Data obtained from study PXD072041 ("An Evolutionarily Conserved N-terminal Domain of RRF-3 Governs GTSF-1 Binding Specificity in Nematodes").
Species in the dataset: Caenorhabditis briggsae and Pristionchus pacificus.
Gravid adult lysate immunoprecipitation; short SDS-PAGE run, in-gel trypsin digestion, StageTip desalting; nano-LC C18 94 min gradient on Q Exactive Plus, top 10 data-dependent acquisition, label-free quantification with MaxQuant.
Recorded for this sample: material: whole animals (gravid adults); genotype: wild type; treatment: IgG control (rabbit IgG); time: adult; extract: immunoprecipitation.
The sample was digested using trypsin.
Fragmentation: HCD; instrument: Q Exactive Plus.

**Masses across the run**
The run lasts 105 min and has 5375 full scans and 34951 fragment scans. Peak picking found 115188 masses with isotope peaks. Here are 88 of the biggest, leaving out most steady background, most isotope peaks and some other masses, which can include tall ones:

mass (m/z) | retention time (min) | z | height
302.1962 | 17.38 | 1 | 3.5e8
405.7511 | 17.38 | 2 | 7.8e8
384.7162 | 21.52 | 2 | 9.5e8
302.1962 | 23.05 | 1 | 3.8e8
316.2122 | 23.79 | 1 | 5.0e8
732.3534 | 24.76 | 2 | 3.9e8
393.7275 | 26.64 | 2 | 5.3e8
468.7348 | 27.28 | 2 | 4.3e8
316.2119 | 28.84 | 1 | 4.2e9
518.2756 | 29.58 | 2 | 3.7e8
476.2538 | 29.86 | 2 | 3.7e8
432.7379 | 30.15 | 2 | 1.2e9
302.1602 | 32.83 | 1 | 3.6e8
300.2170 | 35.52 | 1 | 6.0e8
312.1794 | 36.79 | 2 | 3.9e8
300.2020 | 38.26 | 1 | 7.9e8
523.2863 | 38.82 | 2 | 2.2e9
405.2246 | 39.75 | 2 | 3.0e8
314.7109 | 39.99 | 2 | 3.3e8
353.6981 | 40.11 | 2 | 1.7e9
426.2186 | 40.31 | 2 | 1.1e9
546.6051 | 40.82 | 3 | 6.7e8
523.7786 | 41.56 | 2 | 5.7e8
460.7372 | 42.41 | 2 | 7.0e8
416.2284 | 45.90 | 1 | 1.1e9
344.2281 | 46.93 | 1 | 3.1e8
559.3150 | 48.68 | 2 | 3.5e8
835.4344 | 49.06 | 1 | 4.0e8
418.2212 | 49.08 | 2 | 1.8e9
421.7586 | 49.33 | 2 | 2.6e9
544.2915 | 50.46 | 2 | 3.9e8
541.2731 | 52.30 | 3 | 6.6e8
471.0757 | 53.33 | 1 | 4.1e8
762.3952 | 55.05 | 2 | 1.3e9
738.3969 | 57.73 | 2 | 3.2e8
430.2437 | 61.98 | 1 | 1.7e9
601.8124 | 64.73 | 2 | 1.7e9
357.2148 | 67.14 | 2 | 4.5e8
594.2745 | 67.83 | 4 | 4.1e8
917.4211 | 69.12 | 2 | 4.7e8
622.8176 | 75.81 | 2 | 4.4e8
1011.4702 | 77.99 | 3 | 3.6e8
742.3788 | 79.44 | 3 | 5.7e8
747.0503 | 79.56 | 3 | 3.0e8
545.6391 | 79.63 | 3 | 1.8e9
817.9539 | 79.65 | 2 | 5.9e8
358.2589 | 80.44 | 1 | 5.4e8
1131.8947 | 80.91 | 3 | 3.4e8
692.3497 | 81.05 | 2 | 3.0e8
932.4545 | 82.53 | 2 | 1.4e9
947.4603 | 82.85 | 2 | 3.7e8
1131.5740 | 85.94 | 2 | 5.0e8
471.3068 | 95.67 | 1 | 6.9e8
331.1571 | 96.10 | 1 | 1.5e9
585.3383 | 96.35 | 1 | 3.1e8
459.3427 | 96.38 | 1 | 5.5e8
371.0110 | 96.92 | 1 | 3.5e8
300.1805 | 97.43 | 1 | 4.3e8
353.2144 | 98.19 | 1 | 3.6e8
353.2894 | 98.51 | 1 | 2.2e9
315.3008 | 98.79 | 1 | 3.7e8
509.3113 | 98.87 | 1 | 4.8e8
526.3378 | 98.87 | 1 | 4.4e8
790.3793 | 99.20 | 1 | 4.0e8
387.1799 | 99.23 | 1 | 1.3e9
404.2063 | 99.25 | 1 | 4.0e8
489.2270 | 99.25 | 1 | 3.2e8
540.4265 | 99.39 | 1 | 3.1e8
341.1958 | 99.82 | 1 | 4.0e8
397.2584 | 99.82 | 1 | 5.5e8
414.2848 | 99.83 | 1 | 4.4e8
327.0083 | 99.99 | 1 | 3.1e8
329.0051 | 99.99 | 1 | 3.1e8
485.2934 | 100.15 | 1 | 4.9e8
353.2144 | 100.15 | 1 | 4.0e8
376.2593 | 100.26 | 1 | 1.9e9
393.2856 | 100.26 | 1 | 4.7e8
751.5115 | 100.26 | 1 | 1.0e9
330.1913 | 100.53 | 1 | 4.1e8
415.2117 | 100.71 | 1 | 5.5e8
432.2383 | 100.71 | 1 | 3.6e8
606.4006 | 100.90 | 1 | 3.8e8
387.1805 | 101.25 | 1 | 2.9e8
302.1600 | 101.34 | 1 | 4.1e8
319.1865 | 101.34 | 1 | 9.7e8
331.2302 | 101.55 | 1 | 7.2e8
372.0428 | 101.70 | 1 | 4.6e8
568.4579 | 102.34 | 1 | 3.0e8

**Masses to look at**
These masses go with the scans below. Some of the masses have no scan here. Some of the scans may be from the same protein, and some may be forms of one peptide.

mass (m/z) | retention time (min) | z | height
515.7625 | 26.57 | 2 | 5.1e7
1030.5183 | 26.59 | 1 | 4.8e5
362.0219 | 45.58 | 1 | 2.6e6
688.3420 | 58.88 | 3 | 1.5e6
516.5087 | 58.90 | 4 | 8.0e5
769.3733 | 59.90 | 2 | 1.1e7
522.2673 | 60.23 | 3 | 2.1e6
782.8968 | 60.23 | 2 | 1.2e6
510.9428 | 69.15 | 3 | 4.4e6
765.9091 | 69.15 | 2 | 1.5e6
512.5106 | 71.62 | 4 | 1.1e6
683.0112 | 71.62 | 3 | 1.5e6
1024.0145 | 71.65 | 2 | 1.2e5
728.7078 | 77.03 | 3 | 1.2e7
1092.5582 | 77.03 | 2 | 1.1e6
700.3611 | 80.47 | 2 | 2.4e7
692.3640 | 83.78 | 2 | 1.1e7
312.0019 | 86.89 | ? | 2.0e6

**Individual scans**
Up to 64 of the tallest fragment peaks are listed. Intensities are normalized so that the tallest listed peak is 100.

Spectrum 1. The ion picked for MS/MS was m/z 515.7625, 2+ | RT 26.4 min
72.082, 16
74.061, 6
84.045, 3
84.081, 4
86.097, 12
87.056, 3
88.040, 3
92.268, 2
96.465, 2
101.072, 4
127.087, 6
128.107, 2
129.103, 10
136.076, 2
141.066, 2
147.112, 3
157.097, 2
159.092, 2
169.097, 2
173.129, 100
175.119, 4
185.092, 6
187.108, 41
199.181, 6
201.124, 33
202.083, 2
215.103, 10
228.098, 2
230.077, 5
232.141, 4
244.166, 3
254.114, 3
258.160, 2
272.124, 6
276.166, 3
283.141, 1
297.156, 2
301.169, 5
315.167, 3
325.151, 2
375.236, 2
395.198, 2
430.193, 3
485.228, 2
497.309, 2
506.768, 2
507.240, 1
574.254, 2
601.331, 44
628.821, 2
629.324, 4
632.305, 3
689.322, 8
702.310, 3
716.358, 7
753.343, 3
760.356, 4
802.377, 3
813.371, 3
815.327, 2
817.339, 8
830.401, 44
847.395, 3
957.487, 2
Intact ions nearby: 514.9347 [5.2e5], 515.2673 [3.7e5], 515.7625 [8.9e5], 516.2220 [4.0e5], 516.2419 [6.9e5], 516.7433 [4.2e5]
Labelled peaks: 175.119 -> y1; 276.166 -> y2; 375.236 -> y3; 601.331 -> y5; 301.169 -> y5++; 716.358 -> y6; 830.401 -> y7; 201.124 -> b2; 315.167 -> b3; 430.193 -> b4; 813.371 -> y7-NH3; 297.156 -> b3-H2O; 74.061 -> a1; 173.129 -> a2; 202.083 -> ND-CO internal; 230.077 -> ND internal; 72.082 -> Imm-V; 84.045 -> Imm-E-H2O; 87.056 -> Imm-N; 88.040 -> Imm-D
Best match: TVNDPEVTR [secure, 99%]
From: Heat shock protein 90 (WBGene00107635, A0A8R1YC69, Pristionchus pacificus)

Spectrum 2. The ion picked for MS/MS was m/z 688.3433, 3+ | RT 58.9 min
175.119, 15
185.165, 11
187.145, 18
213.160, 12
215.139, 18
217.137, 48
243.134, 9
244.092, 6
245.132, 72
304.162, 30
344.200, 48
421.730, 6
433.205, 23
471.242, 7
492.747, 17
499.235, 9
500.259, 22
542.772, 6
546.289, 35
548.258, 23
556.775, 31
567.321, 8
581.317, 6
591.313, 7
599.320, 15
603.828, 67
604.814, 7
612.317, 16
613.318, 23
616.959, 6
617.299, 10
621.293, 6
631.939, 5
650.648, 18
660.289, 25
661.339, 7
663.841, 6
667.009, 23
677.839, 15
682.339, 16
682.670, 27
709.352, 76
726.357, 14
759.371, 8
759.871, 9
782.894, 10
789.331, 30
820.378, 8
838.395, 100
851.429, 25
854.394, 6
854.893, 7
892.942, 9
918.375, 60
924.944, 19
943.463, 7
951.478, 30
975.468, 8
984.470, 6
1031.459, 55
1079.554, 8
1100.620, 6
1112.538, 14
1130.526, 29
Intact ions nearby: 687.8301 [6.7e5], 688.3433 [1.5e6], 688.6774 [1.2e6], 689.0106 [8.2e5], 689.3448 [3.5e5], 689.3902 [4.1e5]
Labelled peaks: 175.119 -> y1; 304.162 -> y2; 433.205 -> y3; 546.289 -> y4; 709.352 -> y5; 838.395 -> y6; 951.478 -> y7; 726.357 -> y11++; 782.894 -> y12++; 851.429 -> y13++; 924.944 -> y14++; 975.468 -> y15++; 650.648 -> y15+++; 215.139 -> b2; 499.235 -> b4; 612.317 -> b5; 492.747 -> b8++; 1112.538 -> b9; 556.775 -> b9++; 613.318 -> b10++; 677.839 -> b11++; 759.371 -> b12++; 820.378 -> y6-H2O; 892.942 -> y14-CH4SO++; 943.463 -> y15-CH4SO++; 548.258 -> b9-NH3++; 187.145 -> a2; 471.242 -> a4; 667.009 -> precursor-CH4SO+++; 682.339 -> precursor-H2O+++; 682.670 -> precursor-NH3+++; 243.134 -> IE internal; 244.092 -> DQ internal; 759.871 -> b12++ isotope
Best match: ITM[+15.9949]HIKEDQIEYLEER [secure, 99%]
From: Heat shock protein 90 (WBGene00107635, A0A8R1YC69, Pristionchus pacificus)

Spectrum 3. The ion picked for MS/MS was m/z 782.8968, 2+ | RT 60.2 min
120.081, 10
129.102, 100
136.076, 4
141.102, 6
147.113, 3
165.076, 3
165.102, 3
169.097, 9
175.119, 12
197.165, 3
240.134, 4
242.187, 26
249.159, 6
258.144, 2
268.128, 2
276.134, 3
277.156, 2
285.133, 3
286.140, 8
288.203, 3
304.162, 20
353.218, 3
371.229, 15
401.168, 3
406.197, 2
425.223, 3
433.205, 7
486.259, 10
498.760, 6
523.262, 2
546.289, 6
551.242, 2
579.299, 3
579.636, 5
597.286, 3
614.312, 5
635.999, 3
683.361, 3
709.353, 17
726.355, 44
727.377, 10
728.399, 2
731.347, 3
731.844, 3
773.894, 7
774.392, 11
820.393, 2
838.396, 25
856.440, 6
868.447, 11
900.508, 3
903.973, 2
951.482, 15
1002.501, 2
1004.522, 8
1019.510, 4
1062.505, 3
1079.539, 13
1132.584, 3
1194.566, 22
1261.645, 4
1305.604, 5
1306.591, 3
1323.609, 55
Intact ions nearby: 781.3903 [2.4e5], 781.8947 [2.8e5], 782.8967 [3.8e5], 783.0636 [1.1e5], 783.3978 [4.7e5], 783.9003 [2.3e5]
Compared with scan 2, this peptide measures about 498.23 Da lighter. Recurring here: scan 2's y1, y2, y3, y4, y5, y6, y7 and y11++. Moved by the same mass: that scan's b9 to 614.312 (b5 here).
Labelled peaks: 175.119 -> y1; 304.162 -> y2; 433.205 -> y3; 546.289 -> y4; 709.353 -> y5; 838.396 -> y6; 951.482 -> y7; 1079.539 -> y8; 1194.566 -> y9; 1323.609 -> y10; 726.355 -> y11++; 242.187 -> b2; 371.229 -> b3; 486.259 -> b4; 614.312 -> b5; 856.440 -> b7; 1019.510 -> b8; 1132.584 -> b9; 820.393 -> y6-H2O; 1062.505 -> y8-NH3; 1305.604 -> y10-H2O; 1306.591 -> y10-NH3; 353.218 -> b3-H2O; 597.286 -> b5-NH3; 773.894 -> precursor-H2O++; 240.134 -> KE-H2O internal; 249.159 -> YL-CO internal; 258.144 -> KE internal; 277.156 -> YL internal; 406.197 -> IEY internal; 136.076 -> Imm-Y; 774.392 -> precursor-H2O++ isotope
Best match: IKEDQIEYLEER [secure, 99%]
From: Heat shock protein 90 (WBGene00107635, A0A8R1YC69, Pristionchus pacificus)

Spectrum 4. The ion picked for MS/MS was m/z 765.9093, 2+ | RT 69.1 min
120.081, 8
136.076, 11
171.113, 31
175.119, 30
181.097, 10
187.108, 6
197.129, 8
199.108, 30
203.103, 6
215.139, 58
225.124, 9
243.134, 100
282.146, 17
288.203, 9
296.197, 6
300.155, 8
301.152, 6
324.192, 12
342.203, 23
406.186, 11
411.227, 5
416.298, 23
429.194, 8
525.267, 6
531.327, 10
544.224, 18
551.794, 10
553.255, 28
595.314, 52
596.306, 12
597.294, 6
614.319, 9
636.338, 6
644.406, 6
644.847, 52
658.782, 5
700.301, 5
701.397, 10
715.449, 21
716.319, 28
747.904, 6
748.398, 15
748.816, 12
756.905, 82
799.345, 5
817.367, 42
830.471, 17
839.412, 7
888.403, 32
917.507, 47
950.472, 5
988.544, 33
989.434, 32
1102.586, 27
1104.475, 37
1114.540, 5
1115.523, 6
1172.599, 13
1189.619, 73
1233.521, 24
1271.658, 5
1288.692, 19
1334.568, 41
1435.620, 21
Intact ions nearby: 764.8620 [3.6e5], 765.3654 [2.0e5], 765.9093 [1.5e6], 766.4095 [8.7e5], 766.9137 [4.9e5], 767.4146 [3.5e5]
Labelled peaks: 175.119 -> y1; 288.203 -> y2; 416.298 -> y3; 531.327 -> y4; 644.406 -> y5; 715.449 -> y6; 830.471 -> y7; 917.507 -> y8; 988.544 -> y9; 1102.586 -> y10; 551.794 -> y10++; 1189.619 -> y11; 595.314 -> y11++; 1288.692 -> y12; 644.847 -> y12++; 701.397 -> y13++; 243.134 -> b2; 342.203 -> b3; 614.319 -> b6; 1115.523 -> b11; 1172.599 -> y11-NH3; 1271.658 -> y12-NH3; 636.338 -> y12-NH3++; 225.124 -> b2-H2O; 324.192 -> b3-H2O; 411.227 -> b4-H2O; 525.267 -> b5-H2O; 596.306 -> b6-H2O; 597.294 -> b6-NH3; 799.345 -> b8-NH3; 215.139 -> a2; 756.905 -> precursor-H2O++; 187.108 -> VS internal; 300.155 -> DAL internal; 301.152 -> VSN internal
Best match: ELVSNASDALDKIR [secure, 99%]
From: Heat shock protein 90 (WBGene00107635, A0A8R1YC69, Pristionchus pacificus)

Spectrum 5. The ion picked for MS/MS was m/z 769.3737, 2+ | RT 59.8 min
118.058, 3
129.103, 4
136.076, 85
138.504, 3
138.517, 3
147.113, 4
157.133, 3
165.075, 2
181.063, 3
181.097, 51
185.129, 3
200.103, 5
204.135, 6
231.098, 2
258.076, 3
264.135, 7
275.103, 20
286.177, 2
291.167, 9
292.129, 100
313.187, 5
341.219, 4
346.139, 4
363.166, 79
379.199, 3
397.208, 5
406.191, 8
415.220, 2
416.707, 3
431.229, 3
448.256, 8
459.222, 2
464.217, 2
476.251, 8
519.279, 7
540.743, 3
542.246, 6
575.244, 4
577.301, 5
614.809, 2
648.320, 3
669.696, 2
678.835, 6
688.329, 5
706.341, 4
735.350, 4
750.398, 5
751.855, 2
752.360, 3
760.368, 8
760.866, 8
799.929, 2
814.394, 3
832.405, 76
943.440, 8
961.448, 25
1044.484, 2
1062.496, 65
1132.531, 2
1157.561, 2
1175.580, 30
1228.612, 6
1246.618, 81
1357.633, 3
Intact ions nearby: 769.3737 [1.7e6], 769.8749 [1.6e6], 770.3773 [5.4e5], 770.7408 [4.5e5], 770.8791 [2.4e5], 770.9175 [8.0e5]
Labelled peaks: 147.113 -> y1; 204.135 -> y2; 291.167 -> y3; 406.191 -> y4; 519.279 -> y5; 648.320 -> y6; 735.350 -> y7; 832.405 -> y8; 416.707 -> y8++; 961.448 -> y9; 1062.496 -> y10; 1175.580 -> y11; 1246.618 -> y12; 292.129 -> b2; 363.166 -> b3; 476.251 -> b4; 577.301 -> b5; 706.341 -> b6; 129.103 -> y1-H2O; 814.394 -> y8-H2O; 943.440 -> y9-H2O; 1044.484 -> y10-H2O; 1157.561 -> y11-H2O; 1228.612 -> y12-H2O; 614.809 -> y12-H2O++; 678.835 -> y13-H2O++; 275.103 -> b2-NH3; 346.139 -> b3-NH3; 459.222 -> b4-NH3; 688.329 -> b6-H2O; 264.135 -> a2; 448.256 -> a4; 760.368 -> precursor-H2O++; 760.866 -> precursor-NH3++; 157.133 -> AL-CO internal; 185.129 -> AL internal; 200.103 -> QA internal; 231.098 -> TE internal; 286.177 -> ALT internal; 313.187 -> QAL internal; 415.220 -> ALTE internal; 542.246 -> PSELD internal; 136.076 -> Imm-Y
Best match: YQALTEPSELDSGK [secure, 99%]
From: Heat shock protein 90 (WBGene00107635, A0A8R1YC69, Pristionchus pacificus)

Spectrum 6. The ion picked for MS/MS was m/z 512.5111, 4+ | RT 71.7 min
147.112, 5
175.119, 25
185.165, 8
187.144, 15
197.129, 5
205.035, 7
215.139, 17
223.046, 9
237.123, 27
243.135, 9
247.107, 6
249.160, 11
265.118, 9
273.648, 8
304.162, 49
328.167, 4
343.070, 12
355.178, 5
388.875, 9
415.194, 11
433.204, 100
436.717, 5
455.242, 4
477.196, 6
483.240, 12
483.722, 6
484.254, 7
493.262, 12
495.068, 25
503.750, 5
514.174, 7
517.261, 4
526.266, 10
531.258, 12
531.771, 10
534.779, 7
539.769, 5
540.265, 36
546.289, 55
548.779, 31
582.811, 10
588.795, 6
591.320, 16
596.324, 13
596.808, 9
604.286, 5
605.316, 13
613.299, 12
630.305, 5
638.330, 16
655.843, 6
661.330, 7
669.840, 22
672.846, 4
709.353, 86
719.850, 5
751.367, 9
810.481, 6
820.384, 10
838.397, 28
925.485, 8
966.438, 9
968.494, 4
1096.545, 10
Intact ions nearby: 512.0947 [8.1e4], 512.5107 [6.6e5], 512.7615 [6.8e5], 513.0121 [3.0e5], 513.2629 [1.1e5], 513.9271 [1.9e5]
Compared with scan 2, this peptide measures about 15.99 Da lighter. The peaks in common include that scan's b2, y1, y2, y3, y4, y5 and y6. Shifted by that mass, divided by the ion's charge: scan 2's b4 to 483.240, b5 to 596.324, b9 to 1096.545, b9++ to 548.779, b10++ to 605.316.
Labelled peaks: 175.119 -> y1; 304.162 -> y2; 433.204 -> y3; 546.289 -> y4; 273.648 -> y4++; 709.353 -> y5; 355.178 -> y5++; 838.397 -> y6; 215.139 -> b2; 483.240 -> b4; 596.324 -> b5; 968.494 -> b8; 1096.545 -> b9; 548.779 -> b9++; 605.316 -> b10++; 669.840 -> b11++; 751.367 -> b12++; 415.194 -> y3-H2O; 820.384 -> y6-H2O; 197.129 -> b2-H2O; 328.167 -> b3-H2O; 539.769 -> b9-H2O++; 596.808 -> b10-NH3++; 661.330 -> b11-NH3++; 187.144 -> a2; 455.242 -> a4; 243.135 -> IE internal
Best match: ITMHIKEDQIEYLEER [secure, 99%]
From: Heat shock protein 90 (WBGene00107635, A0A8R1YC69, Pristionchus pacificus)

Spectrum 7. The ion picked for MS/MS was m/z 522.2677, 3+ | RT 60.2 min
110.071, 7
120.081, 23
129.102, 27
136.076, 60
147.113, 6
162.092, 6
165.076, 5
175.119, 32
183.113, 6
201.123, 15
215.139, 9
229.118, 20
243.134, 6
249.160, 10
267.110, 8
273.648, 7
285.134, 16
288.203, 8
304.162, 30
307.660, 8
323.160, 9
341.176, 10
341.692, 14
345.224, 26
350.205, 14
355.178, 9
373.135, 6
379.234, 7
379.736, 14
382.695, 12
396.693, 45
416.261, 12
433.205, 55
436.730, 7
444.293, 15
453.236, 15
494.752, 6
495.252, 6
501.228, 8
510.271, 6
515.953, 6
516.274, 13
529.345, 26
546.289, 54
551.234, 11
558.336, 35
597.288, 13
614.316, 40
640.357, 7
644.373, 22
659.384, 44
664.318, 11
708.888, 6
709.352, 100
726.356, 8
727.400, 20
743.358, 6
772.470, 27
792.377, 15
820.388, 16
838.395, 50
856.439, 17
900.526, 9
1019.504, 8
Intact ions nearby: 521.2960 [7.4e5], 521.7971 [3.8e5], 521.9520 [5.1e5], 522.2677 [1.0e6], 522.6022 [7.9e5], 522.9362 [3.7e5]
Same neutral mass as scan 3, at another charge and at about the same time. The peaks in common include scan 3's b8, y1, y2, y3, y4, y5, y6 and y11++.
Labelled peaks: 175.119 -> y1; 304.162 -> y2; 433.205 -> y3; 546.289 -> y4; 273.648 -> y4++; 709.352 -> y5; 355.178 -> y5++; 838.395 -> y6; 726.356 -> y11++; 614.316 -> b5; 307.660 -> b5++; 727.400 -> b6; 856.439 -> b7; 1019.504 -> b8; 820.388 -> y6-H2O; 597.288 -> b5-NH3; 215.139 -> IE-CO internal; 243.134 -> IE internal; 373.135 -> EDQ internal; 501.228 -> KEDQ internal; 136.076 -> Imm-Y
Best match: IKEDQIEYLEER [secure, 99%]
From: Heat shock protein 90 (WBGene00107635, A0A8R1YC69, Pristionchus pacificus)

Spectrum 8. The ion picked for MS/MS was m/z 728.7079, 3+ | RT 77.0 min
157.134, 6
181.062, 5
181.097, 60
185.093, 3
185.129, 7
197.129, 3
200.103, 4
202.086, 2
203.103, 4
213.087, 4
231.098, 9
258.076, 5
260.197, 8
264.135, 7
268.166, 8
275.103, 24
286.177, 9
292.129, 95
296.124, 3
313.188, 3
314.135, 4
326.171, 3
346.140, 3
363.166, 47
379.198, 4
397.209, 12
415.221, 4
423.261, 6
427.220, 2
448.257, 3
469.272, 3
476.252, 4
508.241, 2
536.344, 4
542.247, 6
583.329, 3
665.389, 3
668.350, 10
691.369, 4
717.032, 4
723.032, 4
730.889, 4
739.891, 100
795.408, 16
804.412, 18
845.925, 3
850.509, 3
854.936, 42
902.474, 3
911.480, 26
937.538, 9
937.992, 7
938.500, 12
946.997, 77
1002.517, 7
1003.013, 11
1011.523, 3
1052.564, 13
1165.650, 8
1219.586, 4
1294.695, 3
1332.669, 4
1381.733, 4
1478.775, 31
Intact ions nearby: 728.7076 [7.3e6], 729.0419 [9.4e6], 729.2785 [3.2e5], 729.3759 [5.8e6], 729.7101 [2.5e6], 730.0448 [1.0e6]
Compared with scan 5, this peptide measures about 646.37 Da heavier. The peaks in common include scan 5's b2, b3 and b4. Moved by the same mass: scan 5's y2 to 850.509 (y7 here), y3 to 937.538 (y8 here), y4 to 1052.564 (y9 here), y5 to 1165.650 (y10 here), y6 to 1294.695 (y11 here).
Labelled peaks: 260.197 -> y2; 423.261 -> y3; 536.344 -> y4; 665.389 -> y5; 850.509 -> y7; 937.538 -> y8; 469.272 -> y8++; 1052.564 -> y9; 1165.650 -> y10; 583.329 -> y10++; 1294.695 -> y11; 1381.733 -> y12; 691.369 -> y12++; 1478.775 -> y13; 739.891 -> y13++; 804.412 -> y14++; 854.936 -> y15++; 911.480 -> y16++; 946.997 -> y17++; 292.129 -> b2; 363.166 -> b3; 476.252 -> b4; 730.889 -> y13-H2O++; 795.408 -> y14-H2O++; 845.925 -> y15-H2O++; 902.474 -> y16-H2O++; 937.992 -> y17-H2O++; 1002.517 -> y18-NH3++; 275.103 -> b2-NH3; 346.140 -> b3-NH3; 264.135 -> a2; 448.257 -> a4; 723.032 -> precursor-NH3+++; 157.134 -> AL-CO internal; 185.093 -> PS internal; 185.129 -> AL internal; 200.103 -> QA internal; 203.103 -> TE-CO internal; 213.087 -> TE-H2O internal; 231.098 -> TE internal; 268.166 -> ALT-H2O internal; 286.177 -> ALT internal; 296.124 -> EPS-H2O internal; 313.188 -> QAL internal; 314.135 -> EPS internal; 415.221 -> ALTE internal; 427.220 -> PSEL internal; 542.247 -> PSELD internal; 938.500 -> y17-H2O++ isotope; 1003.013 -> y18-NH3++ isotope
Best match: YQALTEPSELDSGKELYIK [secure, 99%]
From: Heat shock protein 90 (WBGene00107635, A0A8R1YC69, Pristionchus pacificus)

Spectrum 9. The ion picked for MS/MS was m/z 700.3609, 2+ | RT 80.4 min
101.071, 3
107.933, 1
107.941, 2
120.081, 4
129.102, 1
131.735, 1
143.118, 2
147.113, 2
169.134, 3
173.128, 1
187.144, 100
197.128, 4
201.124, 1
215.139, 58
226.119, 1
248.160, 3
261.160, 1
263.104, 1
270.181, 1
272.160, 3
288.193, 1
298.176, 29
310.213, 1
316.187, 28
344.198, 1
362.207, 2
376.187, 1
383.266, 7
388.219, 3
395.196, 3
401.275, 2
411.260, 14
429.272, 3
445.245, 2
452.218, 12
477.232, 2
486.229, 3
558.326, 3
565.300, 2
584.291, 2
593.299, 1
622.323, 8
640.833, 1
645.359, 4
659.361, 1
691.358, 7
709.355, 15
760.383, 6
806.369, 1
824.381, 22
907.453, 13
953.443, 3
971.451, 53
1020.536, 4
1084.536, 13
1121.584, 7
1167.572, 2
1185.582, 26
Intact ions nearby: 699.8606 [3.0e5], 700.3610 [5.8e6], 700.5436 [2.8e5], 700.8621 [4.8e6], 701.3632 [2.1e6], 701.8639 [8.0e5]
Labelled peaks: 147.113 -> y1; 248.160 -> y2; 395.196 -> y3; 452.218 -> y4; 565.300 -> y5; 622.323 -> y6; 709.355 -> y7; 824.381 -> y8; 971.451 -> y9; 486.229 -> y9++; 1084.536 -> y10; 1185.582 -> y11; 593.299 -> y11++; 215.139 -> b2; 316.187 -> b3; 429.272 -> b4; 129.102 -> y1-H2O; 388.219 -> y4-CH4SO; 645.359 -> y7-CH4SO; 806.369 -> y8-H2O; 907.453 -> y9-CH4SO; 953.443 -> y9-H2O; 1020.536 -> y10-CH4SO; 1121.584 -> y11-CH4SO; 1167.572 -> y11-H2O; 584.291 -> y11-H2O++; 640.833 -> y12-H2O++; 197.128 -> b2-H2O; 298.176 -> b3-H2O; 411.260 -> b4-H2O; 558.326 -> b5-H2O; 760.383 -> b7-H2O; 187.144 -> a2; 288.193 -> a3; 401.275 -> a4; 261.160 -> IF internal; 263.104 -> FD internal; 344.198 -> TIF-H2O internal; 362.207 -> TIF internal; 376.187 -> IFD internal; 477.232 -> TIFD internal; 120.081 -> Imm-F
Best match: TLTIFDSGIGM[+15.9949]TK [secure, 99%]
From: Heat shock protein 90 (WBGene00107635, A0A8R1YC69, Pristionchus pacificus)

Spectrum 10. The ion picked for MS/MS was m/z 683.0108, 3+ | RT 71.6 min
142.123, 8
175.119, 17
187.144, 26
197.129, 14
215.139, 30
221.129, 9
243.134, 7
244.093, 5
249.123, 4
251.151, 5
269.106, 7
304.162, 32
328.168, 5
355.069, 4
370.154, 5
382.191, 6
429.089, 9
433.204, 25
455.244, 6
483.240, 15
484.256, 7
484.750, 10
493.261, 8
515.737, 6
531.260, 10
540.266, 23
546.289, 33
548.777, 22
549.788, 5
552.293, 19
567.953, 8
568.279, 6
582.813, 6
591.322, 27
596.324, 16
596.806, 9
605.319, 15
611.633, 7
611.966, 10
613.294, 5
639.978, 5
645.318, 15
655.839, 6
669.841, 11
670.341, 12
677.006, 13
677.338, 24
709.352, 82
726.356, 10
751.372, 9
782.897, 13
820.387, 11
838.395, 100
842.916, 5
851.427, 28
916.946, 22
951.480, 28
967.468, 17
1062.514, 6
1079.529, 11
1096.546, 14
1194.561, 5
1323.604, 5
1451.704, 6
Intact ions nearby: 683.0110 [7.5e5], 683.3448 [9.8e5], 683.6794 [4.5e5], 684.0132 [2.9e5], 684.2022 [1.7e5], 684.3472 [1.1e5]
Same neutral mass as scan 6, at another charge and at about the same time. Recurring here: scan 6's b11++, b12++, y1, y2, y3, y4, y5 and y6.
Labelled peaks: 175.119 -> y1; 304.162 -> y2; 433.204 -> y3; 546.289 -> y4; 709.352 -> y5; 838.395 -> y6; 951.480 -> y7; 1079.529 -> y8; 1194.561 -> y9; 1323.604 -> y10; 1451.704 -> y11; 726.356 -> y11++; 782.897 -> y12++; 851.427 -> y13++; 567.953 -> y13+++; 916.946 -> y14++; 611.633 -> y14+++; 967.468 -> y15++; 645.318 -> y15+++; 215.139 -> b2; 483.240 -> b4; 596.324 -> b5; 484.750 -> b8++; 1096.546 -> b9; 548.777 -> b9++; 605.319 -> b10++; 669.841 -> b11++; 751.372 -> b12++; 820.387 -> y6-H2O; 1062.514 -> y8-NH3; 842.916 -> y13-NH3++; 197.129 -> b2-H2O; 328.168 -> b3-H2O; 596.806 -> b10-NH3++; 187.144 -> a2; 455.244 -> a4; 677.006 -> precursor-H2O+++; 677.338 -> precursor-NH3+++; 243.134 -> IE internal; 244.093 -> DQ internal; 251.151 -> HI internal; 269.106 -> MH internal; 370.154 -> TMH internal; 382.191 -> MHI internal; 611.966 -> y14+++ isotope; 670.341 -> b11++ isotope
Best match: ITMHIKEDQIEYLEER [secure, 99%]
From: Heat shock protein 90 (WBGene00107635, A0A8R1YC69, Pristionchus pacificus)

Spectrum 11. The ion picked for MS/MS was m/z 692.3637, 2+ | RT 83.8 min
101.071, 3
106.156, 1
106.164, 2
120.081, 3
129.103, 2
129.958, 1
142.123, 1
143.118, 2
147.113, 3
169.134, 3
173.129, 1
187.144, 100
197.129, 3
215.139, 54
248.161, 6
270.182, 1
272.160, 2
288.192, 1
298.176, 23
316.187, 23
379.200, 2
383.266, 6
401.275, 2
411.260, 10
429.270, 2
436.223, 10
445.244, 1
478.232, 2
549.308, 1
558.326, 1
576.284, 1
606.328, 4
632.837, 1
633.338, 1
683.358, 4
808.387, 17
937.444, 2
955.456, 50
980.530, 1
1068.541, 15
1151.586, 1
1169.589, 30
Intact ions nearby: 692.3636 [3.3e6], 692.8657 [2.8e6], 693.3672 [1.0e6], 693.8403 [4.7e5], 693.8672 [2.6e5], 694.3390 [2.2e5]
Compared with scan 9, the neutral mass is about 15.99 Da lighter. The peaks in common include scan 9's b2, b3, b4, y1 and y2. Moved by the same mass: scan 9's y3 to 379.200, y4 to 436.223, y5 to 549.308, y6 to 606.328, y8 to 808.387.
Labelled peaks: 147.113 -> y1; 248.161 -> y2; 379.200 -> y3; 436.223 -> y4; 549.308 -> y5; 606.328 -> y6; 808.387 -> y8; 955.456 -> y9; 478.232 -> y9++; 1068.541 -> y10; 1169.589 -> y11; 215.139 -> b2; 316.187 -> b3; 429.270 -> b4; 129.103 -> y1-H2O; 937.444 -> y9-H2O; 1151.586 -> y11-H2O; 632.837 -> y12-H2O++; 197.129 -> b2-H2O; 298.176 -> b3-H2O; 411.260 -> b4-H2O; 558.326 -> b5-H2O; 187.144 -> a2; 288.192 -> a3; 401.275 -> a4; 683.358 -> precursor-H2O++; 120.081 -> Imm-F; 633.338 -> y12-H2O++ isotope
Best match: TLTIFDSGIGMTK [secure, 99%]
From: Heat shock protein 90 (WBGene00107635, A0A8R1YC69, Pristionchus pacificus)

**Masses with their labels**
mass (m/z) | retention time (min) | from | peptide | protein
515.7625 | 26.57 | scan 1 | TVNDPEVTR | Heat shock protein 90 (A0A8R1YC69)
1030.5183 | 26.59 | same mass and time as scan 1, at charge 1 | TVNDPEVTR | Heat shock protein 90 (A0A8R1YC69)
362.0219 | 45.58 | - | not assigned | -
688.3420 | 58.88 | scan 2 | ITM[+15.9949]HIKEDQIEYLEER | Heat shock protein 90 (A0A8R1YC69)
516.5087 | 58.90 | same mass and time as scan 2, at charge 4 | ITM[+15.9949]HIKEDQIEYLEER | Heat shock protein 90 (A0A8R1YC69)
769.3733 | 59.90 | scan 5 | YQALTEPSELDSGK | Heat shock protein 90 (A0A8R1YC69)
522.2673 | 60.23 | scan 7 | IKEDQIEYLEER | Heat shock protein 90 (A0A8R1YC69)
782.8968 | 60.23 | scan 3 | IKEDQIEYLEER | Heat shock protein 90 (A0A8R1YC69)
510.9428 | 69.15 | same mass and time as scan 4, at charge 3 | ELVSNASDALDKIR | Heat shock protein 90 (A0A8R1YC69)
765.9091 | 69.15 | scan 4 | ELVSNASDALDKIR | Heat shock protein 90 (A0A8R1YC69)
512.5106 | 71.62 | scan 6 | ITMHIKEDQIEYLEER | Heat shock protein 90 (A0A8R1YC69)
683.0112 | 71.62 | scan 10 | ITMHIKEDQIEYLEER | Heat shock protein 90 (A0A8R1YC69)
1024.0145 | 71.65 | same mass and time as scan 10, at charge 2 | ITMHIKEDQIEYLEER | Heat shock protein 90 (A0A8R1YC69)
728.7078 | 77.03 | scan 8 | YQALTEPSELDSGKELYIK | Heat shock protein 90 (A0A8R1YC69)
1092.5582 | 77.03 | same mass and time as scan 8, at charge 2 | YQALTEPSELDSGKELYIK | Heat shock protein 90 (A0A8R1YC69)
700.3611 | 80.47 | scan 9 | TLTIFDSGIGM[+15.9949]TK | Heat shock protein 90 (A0A8R1YC69)
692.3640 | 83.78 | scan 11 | TLTIFDSGIGMTK | Heat shock protein 90 (A0A8R1YC69)
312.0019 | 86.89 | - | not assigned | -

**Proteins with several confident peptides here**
- Scans 1, 2, 3, 4, 5, 6, 7, 8, 9, 10 and 11: 7 peptides of Heat shock protein 90 (WBGene00107635, A0A8R1YC69, Pristionchus pacificus). These scans cover residues 33-65, 74-86, 160-168 and 172-187 of its 707 residues.